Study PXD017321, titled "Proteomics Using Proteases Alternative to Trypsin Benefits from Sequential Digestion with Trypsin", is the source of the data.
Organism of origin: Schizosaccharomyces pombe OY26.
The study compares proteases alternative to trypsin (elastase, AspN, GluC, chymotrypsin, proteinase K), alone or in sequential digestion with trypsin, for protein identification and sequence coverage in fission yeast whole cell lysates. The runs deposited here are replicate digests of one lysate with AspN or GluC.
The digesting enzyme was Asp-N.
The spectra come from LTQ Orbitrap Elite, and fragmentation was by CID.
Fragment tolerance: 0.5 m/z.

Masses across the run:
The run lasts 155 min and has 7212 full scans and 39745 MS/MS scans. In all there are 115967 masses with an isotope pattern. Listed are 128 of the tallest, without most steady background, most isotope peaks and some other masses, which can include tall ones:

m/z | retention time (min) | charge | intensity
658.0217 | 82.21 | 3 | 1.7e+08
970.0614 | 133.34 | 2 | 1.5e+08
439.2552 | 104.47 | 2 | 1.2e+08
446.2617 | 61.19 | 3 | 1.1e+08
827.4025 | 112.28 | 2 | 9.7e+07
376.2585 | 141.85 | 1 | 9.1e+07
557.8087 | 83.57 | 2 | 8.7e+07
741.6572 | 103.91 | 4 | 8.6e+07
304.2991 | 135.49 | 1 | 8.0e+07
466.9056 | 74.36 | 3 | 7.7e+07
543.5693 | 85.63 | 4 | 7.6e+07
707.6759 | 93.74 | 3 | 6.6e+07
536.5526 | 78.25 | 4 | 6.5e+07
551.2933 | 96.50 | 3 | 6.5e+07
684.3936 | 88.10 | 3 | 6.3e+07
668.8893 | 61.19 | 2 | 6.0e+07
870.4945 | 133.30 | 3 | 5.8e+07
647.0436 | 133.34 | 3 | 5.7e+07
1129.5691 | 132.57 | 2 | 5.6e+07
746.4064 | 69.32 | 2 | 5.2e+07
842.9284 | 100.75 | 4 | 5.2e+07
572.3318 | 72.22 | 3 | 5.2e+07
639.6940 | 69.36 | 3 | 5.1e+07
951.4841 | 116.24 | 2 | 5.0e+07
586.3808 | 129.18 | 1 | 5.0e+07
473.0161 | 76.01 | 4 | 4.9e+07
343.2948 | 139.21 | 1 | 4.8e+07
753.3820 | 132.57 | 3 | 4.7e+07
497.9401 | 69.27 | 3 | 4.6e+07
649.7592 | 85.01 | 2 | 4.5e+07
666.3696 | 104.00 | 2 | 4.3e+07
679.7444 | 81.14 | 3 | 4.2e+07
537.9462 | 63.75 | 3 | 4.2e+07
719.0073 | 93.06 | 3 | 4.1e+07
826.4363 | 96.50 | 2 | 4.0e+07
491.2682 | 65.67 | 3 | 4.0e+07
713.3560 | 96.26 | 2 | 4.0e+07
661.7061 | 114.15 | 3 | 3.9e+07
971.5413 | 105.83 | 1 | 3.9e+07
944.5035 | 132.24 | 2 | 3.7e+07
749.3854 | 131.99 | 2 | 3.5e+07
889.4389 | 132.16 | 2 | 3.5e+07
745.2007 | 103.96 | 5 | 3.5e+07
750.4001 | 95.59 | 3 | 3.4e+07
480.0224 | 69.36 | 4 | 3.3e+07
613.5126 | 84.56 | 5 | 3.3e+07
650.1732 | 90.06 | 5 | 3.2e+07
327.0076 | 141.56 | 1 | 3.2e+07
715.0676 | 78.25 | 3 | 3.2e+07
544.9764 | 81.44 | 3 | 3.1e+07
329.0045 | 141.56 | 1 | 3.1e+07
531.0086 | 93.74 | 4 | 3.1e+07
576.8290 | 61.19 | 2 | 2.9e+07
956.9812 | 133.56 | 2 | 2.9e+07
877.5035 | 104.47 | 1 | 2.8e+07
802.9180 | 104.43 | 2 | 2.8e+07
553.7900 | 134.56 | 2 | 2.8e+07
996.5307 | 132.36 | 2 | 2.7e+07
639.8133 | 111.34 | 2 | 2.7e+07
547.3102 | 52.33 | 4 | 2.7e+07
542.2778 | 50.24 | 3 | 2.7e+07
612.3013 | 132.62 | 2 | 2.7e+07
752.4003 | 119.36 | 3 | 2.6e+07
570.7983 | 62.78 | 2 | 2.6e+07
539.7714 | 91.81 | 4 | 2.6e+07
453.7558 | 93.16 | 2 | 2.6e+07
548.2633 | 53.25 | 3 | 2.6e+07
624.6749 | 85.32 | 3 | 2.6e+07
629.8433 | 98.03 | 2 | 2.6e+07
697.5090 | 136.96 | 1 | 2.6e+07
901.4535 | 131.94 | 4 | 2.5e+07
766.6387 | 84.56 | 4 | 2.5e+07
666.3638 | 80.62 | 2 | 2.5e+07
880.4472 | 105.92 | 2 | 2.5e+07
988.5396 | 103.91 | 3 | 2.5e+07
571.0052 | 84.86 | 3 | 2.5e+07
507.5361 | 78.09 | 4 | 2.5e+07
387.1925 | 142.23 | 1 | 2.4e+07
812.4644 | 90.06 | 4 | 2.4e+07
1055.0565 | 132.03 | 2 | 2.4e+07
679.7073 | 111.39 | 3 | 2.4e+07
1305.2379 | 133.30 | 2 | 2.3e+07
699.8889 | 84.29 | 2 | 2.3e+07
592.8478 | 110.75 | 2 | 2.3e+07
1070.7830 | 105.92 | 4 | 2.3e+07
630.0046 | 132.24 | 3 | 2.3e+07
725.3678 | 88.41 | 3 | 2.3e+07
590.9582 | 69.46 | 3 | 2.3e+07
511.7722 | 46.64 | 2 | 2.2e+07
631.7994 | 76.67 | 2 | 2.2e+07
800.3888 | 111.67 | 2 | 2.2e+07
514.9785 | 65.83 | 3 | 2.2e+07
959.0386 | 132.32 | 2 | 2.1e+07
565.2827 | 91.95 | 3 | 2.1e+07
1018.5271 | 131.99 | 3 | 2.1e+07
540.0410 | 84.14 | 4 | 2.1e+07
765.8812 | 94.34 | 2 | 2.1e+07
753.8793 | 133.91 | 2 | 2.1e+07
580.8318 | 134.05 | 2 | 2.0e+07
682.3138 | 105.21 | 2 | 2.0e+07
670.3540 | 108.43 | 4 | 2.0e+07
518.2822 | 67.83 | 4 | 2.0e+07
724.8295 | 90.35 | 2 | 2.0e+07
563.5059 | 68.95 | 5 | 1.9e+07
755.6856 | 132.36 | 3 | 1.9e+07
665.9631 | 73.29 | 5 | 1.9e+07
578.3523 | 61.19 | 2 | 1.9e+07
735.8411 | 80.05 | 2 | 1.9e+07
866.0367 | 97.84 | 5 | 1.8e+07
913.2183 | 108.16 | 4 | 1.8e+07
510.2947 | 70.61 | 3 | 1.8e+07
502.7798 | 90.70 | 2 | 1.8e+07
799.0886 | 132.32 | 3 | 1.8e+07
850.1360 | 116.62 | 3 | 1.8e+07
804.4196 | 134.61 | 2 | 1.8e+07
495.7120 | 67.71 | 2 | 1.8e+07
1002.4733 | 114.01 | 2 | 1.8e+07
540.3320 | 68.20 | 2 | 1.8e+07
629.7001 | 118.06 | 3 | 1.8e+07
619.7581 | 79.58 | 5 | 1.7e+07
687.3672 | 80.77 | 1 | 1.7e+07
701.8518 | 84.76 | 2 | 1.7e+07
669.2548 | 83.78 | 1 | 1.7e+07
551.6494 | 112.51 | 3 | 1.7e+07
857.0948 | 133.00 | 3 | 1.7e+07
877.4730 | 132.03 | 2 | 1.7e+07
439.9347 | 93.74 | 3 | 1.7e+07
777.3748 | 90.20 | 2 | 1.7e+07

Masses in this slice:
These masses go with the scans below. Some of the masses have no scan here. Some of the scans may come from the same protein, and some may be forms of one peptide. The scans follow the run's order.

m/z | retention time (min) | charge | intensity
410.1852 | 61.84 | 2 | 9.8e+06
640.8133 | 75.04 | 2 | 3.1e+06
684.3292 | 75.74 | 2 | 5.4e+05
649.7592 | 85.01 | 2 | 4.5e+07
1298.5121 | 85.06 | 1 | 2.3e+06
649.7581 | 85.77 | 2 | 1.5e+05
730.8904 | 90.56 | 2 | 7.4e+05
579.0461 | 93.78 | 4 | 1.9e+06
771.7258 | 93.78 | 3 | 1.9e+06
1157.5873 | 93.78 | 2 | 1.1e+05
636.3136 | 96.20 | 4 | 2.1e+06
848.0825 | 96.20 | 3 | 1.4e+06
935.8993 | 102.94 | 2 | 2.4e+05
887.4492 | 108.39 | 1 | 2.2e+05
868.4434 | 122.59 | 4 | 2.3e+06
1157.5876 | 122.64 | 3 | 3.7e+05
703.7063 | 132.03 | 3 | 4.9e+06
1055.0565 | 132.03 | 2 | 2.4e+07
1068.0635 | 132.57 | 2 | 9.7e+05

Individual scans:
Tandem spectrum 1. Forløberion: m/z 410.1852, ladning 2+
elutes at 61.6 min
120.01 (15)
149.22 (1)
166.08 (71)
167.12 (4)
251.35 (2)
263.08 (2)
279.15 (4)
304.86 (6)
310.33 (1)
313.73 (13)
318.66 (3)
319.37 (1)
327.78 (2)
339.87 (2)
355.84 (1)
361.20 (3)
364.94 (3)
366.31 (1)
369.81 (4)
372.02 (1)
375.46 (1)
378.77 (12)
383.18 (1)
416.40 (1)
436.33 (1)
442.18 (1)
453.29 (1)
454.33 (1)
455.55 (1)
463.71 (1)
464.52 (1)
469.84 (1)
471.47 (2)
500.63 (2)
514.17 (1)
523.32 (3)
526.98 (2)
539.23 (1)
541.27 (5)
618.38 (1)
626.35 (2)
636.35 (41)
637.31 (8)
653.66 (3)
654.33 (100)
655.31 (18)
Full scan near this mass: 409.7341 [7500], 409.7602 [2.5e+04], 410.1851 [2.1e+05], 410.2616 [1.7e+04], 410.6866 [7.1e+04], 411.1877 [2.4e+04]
Fragment assignments: 120.01 -> imm F | 166.08 -> y(1) | 279.15 -> y(2) | 523.32 -> b(5)-18 | 541.27 -> b(5) | 636.35 -> b(6)-18 | 654.33 -> b(6) | 655.31 -> b(6) 13C
Possible identities:
- DNHSSIF (0.80)
- NDHSSIF (0.10)
Protein: Glyceraldehyde-3-phosphate dehydrogenase 1 (tdh1, P78958) (or a close relative), if the peptide is right

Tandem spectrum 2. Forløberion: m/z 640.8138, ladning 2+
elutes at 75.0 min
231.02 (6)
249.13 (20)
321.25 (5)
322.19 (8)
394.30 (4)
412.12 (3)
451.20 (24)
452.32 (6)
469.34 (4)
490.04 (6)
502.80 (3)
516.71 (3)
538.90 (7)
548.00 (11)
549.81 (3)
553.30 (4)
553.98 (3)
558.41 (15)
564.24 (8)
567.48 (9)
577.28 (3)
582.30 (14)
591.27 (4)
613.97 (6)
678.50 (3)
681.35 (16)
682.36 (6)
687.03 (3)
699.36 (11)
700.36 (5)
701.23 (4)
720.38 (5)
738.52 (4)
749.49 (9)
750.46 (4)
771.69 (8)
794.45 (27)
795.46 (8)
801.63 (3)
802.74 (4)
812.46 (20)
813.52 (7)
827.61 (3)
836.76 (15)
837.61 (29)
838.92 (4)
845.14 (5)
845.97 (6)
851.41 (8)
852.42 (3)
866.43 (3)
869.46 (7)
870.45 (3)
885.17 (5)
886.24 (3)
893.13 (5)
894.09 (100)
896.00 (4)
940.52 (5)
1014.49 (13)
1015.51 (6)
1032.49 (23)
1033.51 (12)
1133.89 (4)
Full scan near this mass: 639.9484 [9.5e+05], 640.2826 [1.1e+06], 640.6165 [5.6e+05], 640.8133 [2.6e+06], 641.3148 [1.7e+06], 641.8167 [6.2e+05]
Fragment assignments: 231.02 -> y(2)-18 | 249.13 -> y(2) | 412.12 -> y(3) | 451.20 -> y(4)-18 | 452.32 -> y(4)-18 13C | 469.34 -> y(4) | 548.00 -> y(10)^2 | 558.41 -> b(11)-18^2 | 564.24 -> y(5)-18 | 567.48 -> b(11)^2 or y(11)-18^2 | 582.30 -> y(5) | 681.35 -> y(6) | 699.36 -> b(7) | 700.36 -> b(7) 13C | 720.38 -> y(7)-18 | 738.52 -> y(7) | 794.45 -> b(8)-18 | 812.46 -> b(8) | 813.52 -> b(8) 13C | 851.41 -> b(9)-18 | 866.43 -> y(8) | 869.46 -> b(9) | 870.45 -> b(9) 13C | 1014.49 -> b(10)-18 | 1032.49 -> b(10) | 1033.51 -> b(10) 13C
Possible identities:
- EGPMKGVLGYTE (0.99)
Protein: Glyceraldehyde-3-phosphate dehydrogenase 1 (tdh1, P78958) (or a close relative)

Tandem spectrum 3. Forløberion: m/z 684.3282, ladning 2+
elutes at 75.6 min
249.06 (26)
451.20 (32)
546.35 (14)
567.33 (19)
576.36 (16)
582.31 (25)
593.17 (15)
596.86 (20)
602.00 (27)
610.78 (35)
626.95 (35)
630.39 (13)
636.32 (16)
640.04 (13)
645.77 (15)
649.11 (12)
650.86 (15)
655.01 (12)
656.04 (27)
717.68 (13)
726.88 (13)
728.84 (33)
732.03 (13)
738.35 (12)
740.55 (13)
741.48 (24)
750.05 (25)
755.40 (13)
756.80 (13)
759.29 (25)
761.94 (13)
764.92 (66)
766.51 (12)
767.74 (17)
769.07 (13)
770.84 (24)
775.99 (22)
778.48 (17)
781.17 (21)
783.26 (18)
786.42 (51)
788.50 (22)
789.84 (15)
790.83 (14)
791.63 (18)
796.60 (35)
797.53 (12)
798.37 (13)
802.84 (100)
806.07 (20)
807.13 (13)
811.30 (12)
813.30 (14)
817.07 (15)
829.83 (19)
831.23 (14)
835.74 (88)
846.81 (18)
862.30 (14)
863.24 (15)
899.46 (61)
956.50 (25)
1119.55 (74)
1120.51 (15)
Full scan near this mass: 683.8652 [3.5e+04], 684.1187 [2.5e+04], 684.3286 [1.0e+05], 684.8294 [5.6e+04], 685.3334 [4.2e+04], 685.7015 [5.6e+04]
Against scan 2, this peptide measures about 87.03 Da heavier. The peaks in common include that scan's y(2), y(5) and y(7). Shifted by that mass: that scan's b(7) to 786.42 (b(8) here), b(8) to 899.46 (b(9) here), b(9) to 956.50 (b(10) here), b(10) to 1119.55 (b(11) here).
Fragment assignments: 249.06 -> y(2) | 451.20 -> y(4)-18 | 576.36 -> y(11)^2 | 582.31 -> y(5) | 610.78 -> b(12)^2 | 630.39 -> b(6) | 738.35 -> y(7) | 786.42 -> b(8) | 899.46 -> b(9) | 956.50 -> b(10) | 1119.55 -> b(11) | 1120.51 -> b(11) 13C
Possible identities:
- SEGPMKGVLGYTE (0.99)
Protein: Glyceraldehyde-3-phosphate dehydrogenase 1 (tdh1, P78958) (or a close relative)

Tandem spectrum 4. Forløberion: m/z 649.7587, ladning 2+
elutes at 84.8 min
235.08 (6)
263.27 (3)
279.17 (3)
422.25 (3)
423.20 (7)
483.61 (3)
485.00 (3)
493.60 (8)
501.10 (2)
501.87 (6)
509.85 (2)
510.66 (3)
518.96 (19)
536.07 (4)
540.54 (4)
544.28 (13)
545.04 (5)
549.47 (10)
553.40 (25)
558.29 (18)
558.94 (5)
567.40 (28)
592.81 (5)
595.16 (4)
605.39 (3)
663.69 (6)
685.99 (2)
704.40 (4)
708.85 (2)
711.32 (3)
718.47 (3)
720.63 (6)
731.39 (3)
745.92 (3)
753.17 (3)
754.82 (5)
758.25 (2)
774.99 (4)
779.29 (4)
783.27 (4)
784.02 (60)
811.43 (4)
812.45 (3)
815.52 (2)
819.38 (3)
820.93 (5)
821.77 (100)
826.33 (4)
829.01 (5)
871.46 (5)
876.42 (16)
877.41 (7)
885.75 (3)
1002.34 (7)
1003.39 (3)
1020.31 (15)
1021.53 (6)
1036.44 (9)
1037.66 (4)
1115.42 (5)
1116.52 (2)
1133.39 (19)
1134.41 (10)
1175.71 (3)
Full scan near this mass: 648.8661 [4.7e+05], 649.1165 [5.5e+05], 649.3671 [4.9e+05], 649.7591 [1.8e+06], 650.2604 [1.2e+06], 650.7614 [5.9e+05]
Fragment assignments: 235.08 -> a(2) | 263.27 -> b(2) | 279.17 -> y(2) | 423.20 -> b(3) | 518.96 -> y(9)^2 | 558.29 -> b(10)-18^2 | 567.40 -> b(10)^2 | 595.16 -> b(5) | 704.40 -> y(6) | 819.38 -> y(7) | 876.42 -> y(8) | 877.41 -> y(8) 13C | 1002.34 -> b(9)-18 | 1020.31 -> b(9) | 1036.44 -> y(9) | 1115.42 -> b(10)-18 | 1133.39 -> b(10) | 1134.41 -> b(10) 13C
Possible identities:
- DFC[Carbamidomethyl]GDNHSSIF (0.99)
Protein: Glyceraldehyde-3-phosphate dehydrogenase 1 (tdh1, P78958) (or a close relative)

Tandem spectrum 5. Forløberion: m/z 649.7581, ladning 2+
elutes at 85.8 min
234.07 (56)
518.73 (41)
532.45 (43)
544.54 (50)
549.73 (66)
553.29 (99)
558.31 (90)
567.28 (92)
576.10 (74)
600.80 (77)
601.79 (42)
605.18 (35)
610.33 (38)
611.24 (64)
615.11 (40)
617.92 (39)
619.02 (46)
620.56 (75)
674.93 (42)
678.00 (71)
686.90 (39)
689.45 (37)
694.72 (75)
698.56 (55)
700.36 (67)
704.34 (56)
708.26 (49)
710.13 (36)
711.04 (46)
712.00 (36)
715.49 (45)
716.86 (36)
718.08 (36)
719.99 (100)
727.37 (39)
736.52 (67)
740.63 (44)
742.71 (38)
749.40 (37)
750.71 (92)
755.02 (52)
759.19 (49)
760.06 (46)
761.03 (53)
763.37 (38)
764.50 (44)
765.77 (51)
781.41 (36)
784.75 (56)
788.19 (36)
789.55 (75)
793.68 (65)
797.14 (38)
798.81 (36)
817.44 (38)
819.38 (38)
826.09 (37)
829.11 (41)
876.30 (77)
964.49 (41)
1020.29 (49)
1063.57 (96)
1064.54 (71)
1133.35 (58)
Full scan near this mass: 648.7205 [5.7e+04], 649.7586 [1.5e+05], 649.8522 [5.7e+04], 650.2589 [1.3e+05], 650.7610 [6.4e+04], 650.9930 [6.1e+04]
The same precursor as scan 4. Recurring here: scan 4's b(9), b(10), y(6), y(7), y(8) and y(9)^2.
Fragment assignments: 518.73 -> y(9)^2 | 704.34 -> y(6) | 819.38 -> y(7) | 876.30 -> y(8) | 1020.29 -> b(9) | 1133.35 -> b(10)
Possible identities:
- DFC[Carbamidomethyl]GDNHSSIF (0.90)
Protein: Glyceraldehyde-3-phosphate dehydrogenase 1 (tdh1, P78958) (or a close relative)

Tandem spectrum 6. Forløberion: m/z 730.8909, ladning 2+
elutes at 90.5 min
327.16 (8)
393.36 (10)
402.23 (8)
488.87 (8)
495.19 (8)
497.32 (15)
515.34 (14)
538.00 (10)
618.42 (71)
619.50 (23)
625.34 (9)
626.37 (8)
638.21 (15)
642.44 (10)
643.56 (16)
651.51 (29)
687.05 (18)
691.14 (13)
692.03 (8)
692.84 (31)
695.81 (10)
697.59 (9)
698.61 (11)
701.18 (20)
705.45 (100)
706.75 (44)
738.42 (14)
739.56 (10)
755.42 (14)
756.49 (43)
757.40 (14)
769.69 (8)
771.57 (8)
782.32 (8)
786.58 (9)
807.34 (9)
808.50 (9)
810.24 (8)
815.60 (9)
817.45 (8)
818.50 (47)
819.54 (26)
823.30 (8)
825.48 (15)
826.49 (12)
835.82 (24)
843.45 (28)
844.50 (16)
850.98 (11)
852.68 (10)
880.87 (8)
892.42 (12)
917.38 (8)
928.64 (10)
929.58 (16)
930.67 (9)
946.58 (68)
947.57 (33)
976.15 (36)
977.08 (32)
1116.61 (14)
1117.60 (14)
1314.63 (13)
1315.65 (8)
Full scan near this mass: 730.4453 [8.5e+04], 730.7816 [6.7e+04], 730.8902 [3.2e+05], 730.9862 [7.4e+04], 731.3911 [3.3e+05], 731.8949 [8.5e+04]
Fragment assignments: 327.16 -> b(4)-18 | 393.36 -> y(3) | 402.23 -> b(5) | 497.32 -> b(6)-18 | 515.34 -> b(6) | 618.42 -> y(5) | 619.50 -> y(5) 13C | 625.34 -> b(7)-18 | 638.21 -> y(12)^2 | 705.45 -> y(6) | 738.42 -> b(8)-18 | 756.49 -> b(8) | 757.40 -> b(8) 13C | 818.50 -> y(7) | 819.54 -> y(7) 13C | 825.48 -> b(9)-18 | 843.45 -> b(9) | 844.50 -> b(9) 13C | 929.58 -> y(8)-17 | 930.67 -> y(8)-17 13C | 946.58 -> y(8) | 947.57 -> y(8) 13C | 1116.61 -> y(10) | 1314.63 -> b(13) | 1315.65 -> b(13) 13C
Possible identities:
- DASAGIQLSPQFVK (0.99)
Protein: Glyceraldehyde-3-phosphate dehydrogenase 1 (tdh1, P78958) (or a close relative)

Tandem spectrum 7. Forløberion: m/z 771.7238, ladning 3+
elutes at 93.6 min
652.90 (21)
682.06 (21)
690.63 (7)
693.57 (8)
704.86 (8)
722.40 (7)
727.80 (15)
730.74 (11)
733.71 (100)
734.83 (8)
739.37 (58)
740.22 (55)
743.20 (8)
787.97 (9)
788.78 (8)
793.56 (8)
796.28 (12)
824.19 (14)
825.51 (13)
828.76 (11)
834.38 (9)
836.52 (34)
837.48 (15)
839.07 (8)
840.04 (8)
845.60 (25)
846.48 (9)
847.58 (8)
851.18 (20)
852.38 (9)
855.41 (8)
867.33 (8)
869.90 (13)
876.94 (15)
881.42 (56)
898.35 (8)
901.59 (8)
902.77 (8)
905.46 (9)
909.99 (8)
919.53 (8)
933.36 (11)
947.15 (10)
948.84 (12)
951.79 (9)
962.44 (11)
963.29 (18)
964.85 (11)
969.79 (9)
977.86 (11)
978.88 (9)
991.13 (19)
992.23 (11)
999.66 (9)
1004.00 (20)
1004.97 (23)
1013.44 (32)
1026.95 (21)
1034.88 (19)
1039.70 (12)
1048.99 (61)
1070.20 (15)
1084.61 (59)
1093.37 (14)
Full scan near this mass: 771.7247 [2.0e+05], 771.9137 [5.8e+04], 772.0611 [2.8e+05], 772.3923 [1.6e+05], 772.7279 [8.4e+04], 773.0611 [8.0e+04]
Fragment assignments: 682.06 -> b(11)^2 | 722.40 -> y(13)-18^2 | 733.71 -> y(19)^3 | 739.37 -> b(12)^2 | 836.52 -> y(8) | 837.48 -> y(8) 13C | 845.60 -> b(14)^2 | 881.42 -> b(15)^2 | 962.44 -> b(16)^2 | 1013.44 -> b(17)^2 | 1048.99 -> b(18)^2
Possible identities:
- DNEWGYSRRVVDLVAYTAAK (0.99)
Protein: Glyceraldehyde-3-phosphate dehydrogenase 1 (tdh1, P78958)

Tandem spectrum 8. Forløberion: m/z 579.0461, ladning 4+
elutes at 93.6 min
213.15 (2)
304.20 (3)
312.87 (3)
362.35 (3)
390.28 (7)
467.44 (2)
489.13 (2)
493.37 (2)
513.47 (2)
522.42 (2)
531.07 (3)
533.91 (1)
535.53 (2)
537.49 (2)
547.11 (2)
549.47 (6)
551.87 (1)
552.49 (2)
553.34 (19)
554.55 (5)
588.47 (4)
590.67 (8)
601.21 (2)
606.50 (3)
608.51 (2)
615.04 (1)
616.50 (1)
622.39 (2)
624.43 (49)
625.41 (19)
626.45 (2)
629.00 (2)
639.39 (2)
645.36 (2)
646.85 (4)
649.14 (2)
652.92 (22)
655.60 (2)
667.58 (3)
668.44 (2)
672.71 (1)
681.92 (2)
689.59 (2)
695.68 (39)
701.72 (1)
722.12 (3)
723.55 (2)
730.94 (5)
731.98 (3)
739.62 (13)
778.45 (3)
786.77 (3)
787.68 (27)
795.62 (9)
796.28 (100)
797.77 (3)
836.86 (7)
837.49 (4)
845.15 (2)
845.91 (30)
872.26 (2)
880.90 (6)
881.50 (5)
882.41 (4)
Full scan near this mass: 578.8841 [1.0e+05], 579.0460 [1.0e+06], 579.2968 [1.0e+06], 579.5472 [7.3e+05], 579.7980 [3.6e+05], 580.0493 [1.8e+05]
The same neutral mass as scan 7, in a different charge state and at about the same time. The peaks in common include scan 7's b(11)^2, b(12)^2 and b(14)^2.
Fragment assignments: 390.28 -> y(4) | 553.34 -> y(5) | 624.43 -> y(6) | 625.41 -> y(6) 13C | 681.92 -> b(11)^2 | 695.68 -> y(18)^3 | 723.55 -> y(7) | 739.62 -> b(12)^2 | 796.28 -> b(13)^2 | 845.91 -> b(14)^2
Possible identities:
- DNEWGYSRRVVDLVAYTAAK (0.99)
Protein: Glyceraldehyde-3-phosphate dehydrogenase 1 (tdh1, P78958)

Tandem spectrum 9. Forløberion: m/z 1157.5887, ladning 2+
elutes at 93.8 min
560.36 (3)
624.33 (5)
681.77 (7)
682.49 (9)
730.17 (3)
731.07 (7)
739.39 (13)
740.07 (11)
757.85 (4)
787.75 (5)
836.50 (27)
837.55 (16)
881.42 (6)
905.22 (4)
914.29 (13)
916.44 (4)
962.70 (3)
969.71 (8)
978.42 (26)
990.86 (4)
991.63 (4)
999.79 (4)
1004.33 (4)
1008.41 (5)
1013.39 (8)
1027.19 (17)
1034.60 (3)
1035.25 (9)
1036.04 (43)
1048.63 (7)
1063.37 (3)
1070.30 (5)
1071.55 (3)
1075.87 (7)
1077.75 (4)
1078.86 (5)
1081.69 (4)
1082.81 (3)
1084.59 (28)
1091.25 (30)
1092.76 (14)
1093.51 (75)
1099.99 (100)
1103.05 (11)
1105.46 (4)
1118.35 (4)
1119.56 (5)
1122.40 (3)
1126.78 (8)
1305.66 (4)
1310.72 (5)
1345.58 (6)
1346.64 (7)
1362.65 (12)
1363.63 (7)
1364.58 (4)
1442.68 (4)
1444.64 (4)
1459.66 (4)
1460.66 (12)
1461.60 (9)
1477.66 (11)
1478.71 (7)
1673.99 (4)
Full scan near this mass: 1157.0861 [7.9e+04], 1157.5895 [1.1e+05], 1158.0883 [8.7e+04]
Fragment assignments: 624.33 -> y(6) | 739.39 -> b(12)^2 | 836.50 -> y(8) | 837.55 -> y(8) 13C | 978.42 -> y(17)^2 | 1008.41 -> b(8) | 1099.99 -> y(19)^2 | 1305.66 -> y(12) | 1345.58 -> b(11)-17 | 1362.65 -> b(11) | 1363.63 -> b(11) 13C | 1459.66 -> b(12)-18 | 1460.66 -> b(12)-17 | 1461.60 -> b(12)-17 13C | 1477.66 -> b(12) | 1478.71 -> b(12) 13C
Possible identities:
- DNEWGYSRRVVDLVAYTAAK at M+1 (0.98)
Protein: Glyceraldehyde-3-phosphate dehydrogenase 1 (tdh1, P78958)

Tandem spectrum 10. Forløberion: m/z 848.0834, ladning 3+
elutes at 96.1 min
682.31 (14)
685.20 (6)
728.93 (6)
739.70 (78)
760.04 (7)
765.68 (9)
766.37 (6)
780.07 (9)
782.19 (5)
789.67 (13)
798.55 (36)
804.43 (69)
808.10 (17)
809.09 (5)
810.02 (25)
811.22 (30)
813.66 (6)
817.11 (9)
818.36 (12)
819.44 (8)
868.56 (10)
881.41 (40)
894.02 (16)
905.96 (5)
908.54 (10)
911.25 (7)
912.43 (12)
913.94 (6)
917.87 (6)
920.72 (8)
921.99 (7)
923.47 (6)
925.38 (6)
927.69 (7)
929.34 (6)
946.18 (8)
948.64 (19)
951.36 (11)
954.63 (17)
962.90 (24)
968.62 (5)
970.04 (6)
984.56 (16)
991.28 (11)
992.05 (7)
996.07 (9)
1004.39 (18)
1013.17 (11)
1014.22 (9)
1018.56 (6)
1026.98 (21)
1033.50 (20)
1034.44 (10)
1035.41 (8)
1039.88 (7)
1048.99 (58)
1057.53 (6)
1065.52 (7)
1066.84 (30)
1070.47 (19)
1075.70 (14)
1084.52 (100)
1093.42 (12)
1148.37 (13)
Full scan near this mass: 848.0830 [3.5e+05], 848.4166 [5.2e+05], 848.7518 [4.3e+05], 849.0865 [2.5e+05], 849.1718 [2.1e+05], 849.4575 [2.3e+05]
Compared with scan 7, this peptide measures about 229.08 Da heavier. Shared peaks include scan 7's b(12)^2, b(15)^2, b(17)^2 and b(18)^2. Shifted by that mass: that scan's y(8) to 1065.52 (y(10) here).
Fragment assignments: 739.70 -> b(12)^2 | 804.43 -> b(21)^3 | 881.41 -> b(15)^2 | 1013.17 -> b(17)^2 | 1048.99 -> b(18)^2 | 1065.52 -> y(10) | 1084.52 -> b(19)^2 | 1148.37 -> b(20)^2 or y(20)-18^2
Possible identities:
- DNEWGYSRRVVDLVAYTAAKDN (0.90)
Protein: Glyceraldehyde-3-phosphate dehydrogenase 1 (tdh1, P78958)

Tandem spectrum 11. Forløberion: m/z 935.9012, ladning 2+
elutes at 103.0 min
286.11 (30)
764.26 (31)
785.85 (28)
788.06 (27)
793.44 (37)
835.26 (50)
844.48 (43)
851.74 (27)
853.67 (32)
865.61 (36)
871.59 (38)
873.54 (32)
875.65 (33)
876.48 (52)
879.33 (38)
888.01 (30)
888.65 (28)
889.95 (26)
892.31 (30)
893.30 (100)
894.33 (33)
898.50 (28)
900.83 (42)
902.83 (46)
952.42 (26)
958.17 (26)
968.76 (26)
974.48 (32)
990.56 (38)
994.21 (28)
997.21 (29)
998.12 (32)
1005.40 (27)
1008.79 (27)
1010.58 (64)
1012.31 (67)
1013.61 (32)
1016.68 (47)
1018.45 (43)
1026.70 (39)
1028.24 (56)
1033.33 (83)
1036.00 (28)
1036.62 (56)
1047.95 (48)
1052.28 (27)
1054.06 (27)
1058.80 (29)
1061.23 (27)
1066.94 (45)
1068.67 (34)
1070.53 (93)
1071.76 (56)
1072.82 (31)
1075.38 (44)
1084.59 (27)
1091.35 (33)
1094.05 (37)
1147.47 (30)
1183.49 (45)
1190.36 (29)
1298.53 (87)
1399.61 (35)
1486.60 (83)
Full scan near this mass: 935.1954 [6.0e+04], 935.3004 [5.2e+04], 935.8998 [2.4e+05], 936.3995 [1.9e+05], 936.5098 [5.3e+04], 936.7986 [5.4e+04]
Compared with scan 4, this peptide measures about 572.29 Da heavier. Recurring here: scan 4's y(8) and y(9). Moved by the same mass: scan 4's b(2) to 835.26 (b(8) here).
Fragment assignments: 286.11 -> b(3) | 793.44 -> y(14)^2 | 835.26 -> b(8) | 876.48 -> y(8) | 1036.62 -> y(9) | 1183.49 -> y(10) | 1298.53 -> y(11) | 1399.61 -> y(12) | 1486.60 -> y(13)
Possible identities:
- DAVVSTDFC[Carbamidomethyl]GDNHSSIF (0.99)
Protein: Glyceraldehyde-3-phosphate dehydrogenase 1 (tdh1, P78958)

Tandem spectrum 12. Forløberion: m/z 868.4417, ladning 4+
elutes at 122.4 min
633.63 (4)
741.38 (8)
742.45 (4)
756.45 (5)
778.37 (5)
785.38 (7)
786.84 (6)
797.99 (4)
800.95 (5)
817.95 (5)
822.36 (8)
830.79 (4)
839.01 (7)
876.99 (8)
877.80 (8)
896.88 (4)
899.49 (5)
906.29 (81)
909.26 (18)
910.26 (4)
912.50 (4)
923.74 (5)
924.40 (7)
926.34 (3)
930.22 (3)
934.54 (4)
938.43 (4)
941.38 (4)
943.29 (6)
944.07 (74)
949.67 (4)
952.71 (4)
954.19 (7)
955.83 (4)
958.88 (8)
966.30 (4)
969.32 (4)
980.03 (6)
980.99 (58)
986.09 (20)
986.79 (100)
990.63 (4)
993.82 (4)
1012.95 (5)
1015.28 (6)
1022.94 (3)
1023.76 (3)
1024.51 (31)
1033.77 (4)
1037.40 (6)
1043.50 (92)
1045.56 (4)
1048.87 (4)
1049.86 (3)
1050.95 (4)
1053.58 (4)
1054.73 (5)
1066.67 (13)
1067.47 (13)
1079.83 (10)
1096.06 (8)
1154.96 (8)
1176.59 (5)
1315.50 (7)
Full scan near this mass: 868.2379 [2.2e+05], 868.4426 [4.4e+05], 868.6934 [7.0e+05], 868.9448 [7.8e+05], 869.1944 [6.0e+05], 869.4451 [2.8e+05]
Fragment assignments: 756.45 -> b(8) | 876.99 -> y(21)^3 | 906.29 -> y(22)^3 | 909.26 -> y(14)^2 | 1066.67 -> y(27)^3 | 1096.06 -> y(28)^3
Possible identities:
- DASAGIQLSPQFVKLVSWYDNEWGYSRRVV (0.90)
Protein: Glyceraldehyde-3-phosphate dehydrogenase 1 (tdh1, P78958)

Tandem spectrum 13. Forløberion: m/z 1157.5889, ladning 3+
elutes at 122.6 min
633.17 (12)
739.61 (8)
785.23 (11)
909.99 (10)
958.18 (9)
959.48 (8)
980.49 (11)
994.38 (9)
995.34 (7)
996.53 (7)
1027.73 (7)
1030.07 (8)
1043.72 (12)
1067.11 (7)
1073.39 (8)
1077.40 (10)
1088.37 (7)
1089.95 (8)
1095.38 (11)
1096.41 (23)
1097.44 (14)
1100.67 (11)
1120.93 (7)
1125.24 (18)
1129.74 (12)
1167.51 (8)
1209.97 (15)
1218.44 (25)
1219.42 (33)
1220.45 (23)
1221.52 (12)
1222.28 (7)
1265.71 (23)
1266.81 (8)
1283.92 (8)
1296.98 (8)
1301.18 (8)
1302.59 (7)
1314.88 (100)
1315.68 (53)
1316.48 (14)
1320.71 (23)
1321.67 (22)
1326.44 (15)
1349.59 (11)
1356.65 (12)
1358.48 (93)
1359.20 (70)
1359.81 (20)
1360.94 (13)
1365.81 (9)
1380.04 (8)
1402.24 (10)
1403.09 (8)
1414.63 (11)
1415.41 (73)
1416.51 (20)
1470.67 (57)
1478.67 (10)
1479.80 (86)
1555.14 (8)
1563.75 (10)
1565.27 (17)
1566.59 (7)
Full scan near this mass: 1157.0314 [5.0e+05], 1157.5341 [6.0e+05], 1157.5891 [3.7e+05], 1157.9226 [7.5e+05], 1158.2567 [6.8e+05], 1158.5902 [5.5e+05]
Fragment assignments: 1265.71 -> y(10) | 1266.81 -> y(10) 13C | 1314.88 -> y(21)^2 | 1358.48 -> y(22)^2 | 1414.63 -> y(23)^2 or a(14) | 1478.67 -> y(24)^2 | 1563.75 -> y(26)^2
Possible identities:
- DASAGIQLSPQFVKLVSWYDNEWGYSRRVV (0.60)
Protein: Glyceraldehyde-3-phosphate dehydrogenase 1 (tdh1, P78958), if the peptide is right

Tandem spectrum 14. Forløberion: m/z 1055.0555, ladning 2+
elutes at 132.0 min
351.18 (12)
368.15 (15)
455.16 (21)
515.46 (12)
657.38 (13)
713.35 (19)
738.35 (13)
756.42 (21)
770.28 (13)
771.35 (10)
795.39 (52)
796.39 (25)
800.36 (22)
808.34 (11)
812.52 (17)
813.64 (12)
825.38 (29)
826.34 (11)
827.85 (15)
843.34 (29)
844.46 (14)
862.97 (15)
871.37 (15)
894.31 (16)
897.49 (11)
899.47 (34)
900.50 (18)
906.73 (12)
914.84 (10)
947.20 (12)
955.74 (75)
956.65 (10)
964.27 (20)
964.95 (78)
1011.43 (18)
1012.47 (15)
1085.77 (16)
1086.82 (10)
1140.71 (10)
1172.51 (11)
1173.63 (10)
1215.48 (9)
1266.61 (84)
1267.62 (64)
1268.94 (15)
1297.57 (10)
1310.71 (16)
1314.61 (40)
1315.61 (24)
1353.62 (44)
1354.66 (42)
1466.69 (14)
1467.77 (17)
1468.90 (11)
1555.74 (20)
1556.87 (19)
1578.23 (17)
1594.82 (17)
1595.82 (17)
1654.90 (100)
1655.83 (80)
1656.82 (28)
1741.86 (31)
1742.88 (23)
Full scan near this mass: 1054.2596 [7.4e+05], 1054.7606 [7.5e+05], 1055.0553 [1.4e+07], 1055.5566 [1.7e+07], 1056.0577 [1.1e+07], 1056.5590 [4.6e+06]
Against scan 6, this peptide measures about 648.33 Da heavier. Shared peaks include that scan's b(8), b(9) and b(13). Shifted by that mass: scan 6's y(5) to 1266.61 (y(10) here), y(6) to 1353.62 (y(11) here), y(7) to 1466.69 (y(12) here), y(8) to 1594.82 (y(13) here).
Fragment assignments: 368.15 -> y(2) | 455.16 -> y(3) | 738.35 -> b(8)-18 | 756.42 -> b(8) | 795.39 -> y(6) | 796.39 -> y(6) 13C | 825.38 -> b(9)-18 | 827.85 -> b(16)^2 | 843.34 -> b(9) | 844.46 -> b(9) 13C | 894.31 -> y(7) | 964.95 -> b(18)^2 | 1215.48 -> b(12) | 1266.61 -> y(10) | 1267.62 -> y(10) 13C | 1297.57 -> b(13)-17 | 1314.61 -> b(13) | 1315.61 -> b(13) 13C | 1353.62 -> y(11) | 1354.66 -> y(11) 13C | 1466.69 -> y(12) | 1555.74 -> b(15) | 1556.87 -> b(15) 13C | 1594.82 -> y(13) | 1595.82 -> y(13) 13C | 1654.90 -> b(16) | 1655.83 -> b(16) 13C | 1741.86 -> b(17) | 1742.88 -> b(17) 13C
Possible identities:
- DASAGIQLSPQFVKLVSWY (0.99)
Protein: Glyceraldehyde-3-phosphate dehydrogenase 1 (tdh1, P78958) (or a close relative)

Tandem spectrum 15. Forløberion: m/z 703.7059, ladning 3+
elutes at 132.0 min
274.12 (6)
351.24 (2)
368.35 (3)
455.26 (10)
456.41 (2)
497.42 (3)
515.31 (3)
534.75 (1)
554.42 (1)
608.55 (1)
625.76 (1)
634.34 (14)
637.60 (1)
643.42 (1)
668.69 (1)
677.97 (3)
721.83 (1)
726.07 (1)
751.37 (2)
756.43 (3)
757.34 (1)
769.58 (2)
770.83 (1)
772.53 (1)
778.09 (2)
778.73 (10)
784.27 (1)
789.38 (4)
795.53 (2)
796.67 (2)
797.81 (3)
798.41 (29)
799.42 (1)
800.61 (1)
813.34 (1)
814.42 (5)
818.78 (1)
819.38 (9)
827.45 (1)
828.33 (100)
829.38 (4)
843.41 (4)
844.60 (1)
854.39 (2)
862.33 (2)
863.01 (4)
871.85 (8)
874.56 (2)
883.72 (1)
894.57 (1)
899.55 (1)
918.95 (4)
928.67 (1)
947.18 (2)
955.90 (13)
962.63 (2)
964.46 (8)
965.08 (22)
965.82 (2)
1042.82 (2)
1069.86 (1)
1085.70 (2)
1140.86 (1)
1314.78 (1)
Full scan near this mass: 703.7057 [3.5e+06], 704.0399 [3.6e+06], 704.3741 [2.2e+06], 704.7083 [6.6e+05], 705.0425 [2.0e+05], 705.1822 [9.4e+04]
Same neutral mass as scan 14, in a different charge state and at about the same time. Shared peaks include that scan's b(8), b(9), b(16)^2, b(18)^2, y(2), y(3) and y(6).
Fragment assignments: 274.12 -> b(3) | 368.35 -> y(2) | 455.26 -> y(3) | 456.41 -> y(3) 13C | 497.42 -> b(6)-18 | 515.31 -> b(6) | 634.34 -> y(10)^2 | 756.43 -> b(8) | 757.34 -> b(8) 13C | 778.73 -> b(15)^2 | 795.53 -> y(6) | 798.41 -> y(13)^2 | 819.38 -> b(16)-18^2 or b(16)-17^2 | 828.33 -> b(16)^2 | 843.41 -> b(9) | 844.60 -> b(9) 13C | 871.85 -> b(17)^2 | 955.90 -> b(18)-18^2 or b(18)-17^2 | 964.46 -> b(18)^2
Possible identities:
- DASAGIQLSPQFVKLVSWY (0.99)
Protein: Glyceraldehyde-3-phosphate dehydrogenase 1 (tdh1, P78958) (or a close relative)

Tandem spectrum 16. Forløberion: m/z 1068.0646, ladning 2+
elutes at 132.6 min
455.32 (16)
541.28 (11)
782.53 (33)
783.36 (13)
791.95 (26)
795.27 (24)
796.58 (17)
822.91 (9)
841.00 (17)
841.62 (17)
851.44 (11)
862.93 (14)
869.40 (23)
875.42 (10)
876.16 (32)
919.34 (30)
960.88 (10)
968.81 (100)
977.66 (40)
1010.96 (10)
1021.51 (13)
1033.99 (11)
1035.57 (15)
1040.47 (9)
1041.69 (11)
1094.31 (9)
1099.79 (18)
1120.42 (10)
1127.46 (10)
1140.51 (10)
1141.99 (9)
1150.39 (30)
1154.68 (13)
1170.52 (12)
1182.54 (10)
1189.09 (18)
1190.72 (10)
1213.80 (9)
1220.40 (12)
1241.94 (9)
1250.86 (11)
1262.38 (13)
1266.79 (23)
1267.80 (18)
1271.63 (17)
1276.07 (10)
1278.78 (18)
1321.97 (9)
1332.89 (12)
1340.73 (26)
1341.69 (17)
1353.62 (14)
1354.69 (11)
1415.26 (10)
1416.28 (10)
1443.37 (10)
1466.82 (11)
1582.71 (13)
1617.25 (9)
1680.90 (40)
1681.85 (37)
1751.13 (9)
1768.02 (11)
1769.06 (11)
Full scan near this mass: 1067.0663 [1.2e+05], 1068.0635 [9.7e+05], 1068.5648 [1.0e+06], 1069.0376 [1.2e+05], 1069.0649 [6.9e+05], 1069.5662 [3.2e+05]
Relative to scan 14, this peptide measures about 26.02 Da heavier. Recurring here: scan 14's y(3), y(6), y(10), y(11) and y(12). Moved by the same mass: that scan's b(8) to 782.53, b(9) to 869.40, b(13) to 1340.73, b(16) to 1680.90, b(17) to 1768.02.
Fragment assignments: 455.32 -> y(3) | 541.28 -> b(6) | 782.53 -> b(8) | 783.36 -> b(8) 13C | 795.27 -> y(6) | 851.44 -> b(9)-18 | 869.40 -> b(9) | 977.66 -> b(18)^2 | 1041.69 -> y(8) | 1266.79 -> y(10) | 1267.80 -> y(10) 13C | 1340.73 -> b(13) | 1341.69 -> b(13) 13C | 1353.62 -> y(11) | 1354.69 -> y(11) 13C | 1466.82 -> y(12) | 1680.90 -> b(16) | 1681.85 -> b(16) 13C | 1768.02 -> b(17) | 1769.06 -> b(17) 13C
Possible identities:
- [Delta:H(2)C(2)]-DASAGIQLSPQFVKLVSWY (0.90)
Protein: Glyceraldehyde-3-phosphate dehydrogenase 1 (tdh1, P78958) (or a close relative)

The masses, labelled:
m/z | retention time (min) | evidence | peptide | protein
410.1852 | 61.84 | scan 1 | DNHSSIF (uncertain) | tdh1 (or a close relative), if the peptide is right
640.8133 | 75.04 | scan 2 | EGPMKGVLGYTE | tdh1 (or a close relative)
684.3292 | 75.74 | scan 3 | SEGPMKGVLGYTE | tdh1 (or a close relative)
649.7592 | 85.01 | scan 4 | DFC[Carbamidomethyl]GDNHSSIF | tdh1 (or a close relative)
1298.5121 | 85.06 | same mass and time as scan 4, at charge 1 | DFC[Carbamidomethyl]GDNHSSIF | tdh1 (or a close relative)
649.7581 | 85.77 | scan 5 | DFC[Carbamidomethyl]GDNHSSIF | tdh1 (or a close relative)
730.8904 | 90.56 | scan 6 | DASAGIQLSPQFVK | tdh1 (or a close relative)
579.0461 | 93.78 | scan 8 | DNEWGYSRRVVDLVAYTAAK | tdh1
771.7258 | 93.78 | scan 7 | DNEWGYSRRVVDLVAYTAAK | tdh1
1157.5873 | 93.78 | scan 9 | DNEWGYSRRVVDLVAYTAAK at M+1 | tdh1
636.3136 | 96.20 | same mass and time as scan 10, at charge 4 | DNEWGYSRRVVDLVAYTAAKDN | tdh1
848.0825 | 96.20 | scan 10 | DNEWGYSRRVVDLVAYTAAKDN | tdh1
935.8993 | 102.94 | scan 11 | DAVVSTDFC[Carbamidomethyl]GDNHSSIF | tdh1
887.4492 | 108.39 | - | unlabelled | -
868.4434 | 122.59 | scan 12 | DASAGIQLSPQFVKLVSWYDNEWGYSRRVV | tdh1
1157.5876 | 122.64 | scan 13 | DASAGIQLSPQFVKLVSWYDNEWGYSRRVV (uncertain) | tdh1, if the peptide is right
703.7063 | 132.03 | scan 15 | DASAGIQLSPQFVKLVSWY | tdh1 (or a close relative)
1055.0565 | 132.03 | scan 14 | DASAGIQLSPQFVKLVSWY | tdh1 (or a close relative)
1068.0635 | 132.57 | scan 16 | [Delta:H(2)C(2)]-DASAGIQLSPQFVKLVSWY | tdh1 (or a close relative)

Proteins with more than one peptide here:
- Scans 2, 3, 4, 5, 6, 7, 8, 9, 10, 11, 12, 14, 15 and 16: 9 peptides of Glyceraldehyde-3-phosphate dehydrogenase 1 (tdh1, P78958). These scans cover residues 266-336 of its 336 residues. 5 of the peptides could also come from a close relative. Scans 1 and 13 may belong here too.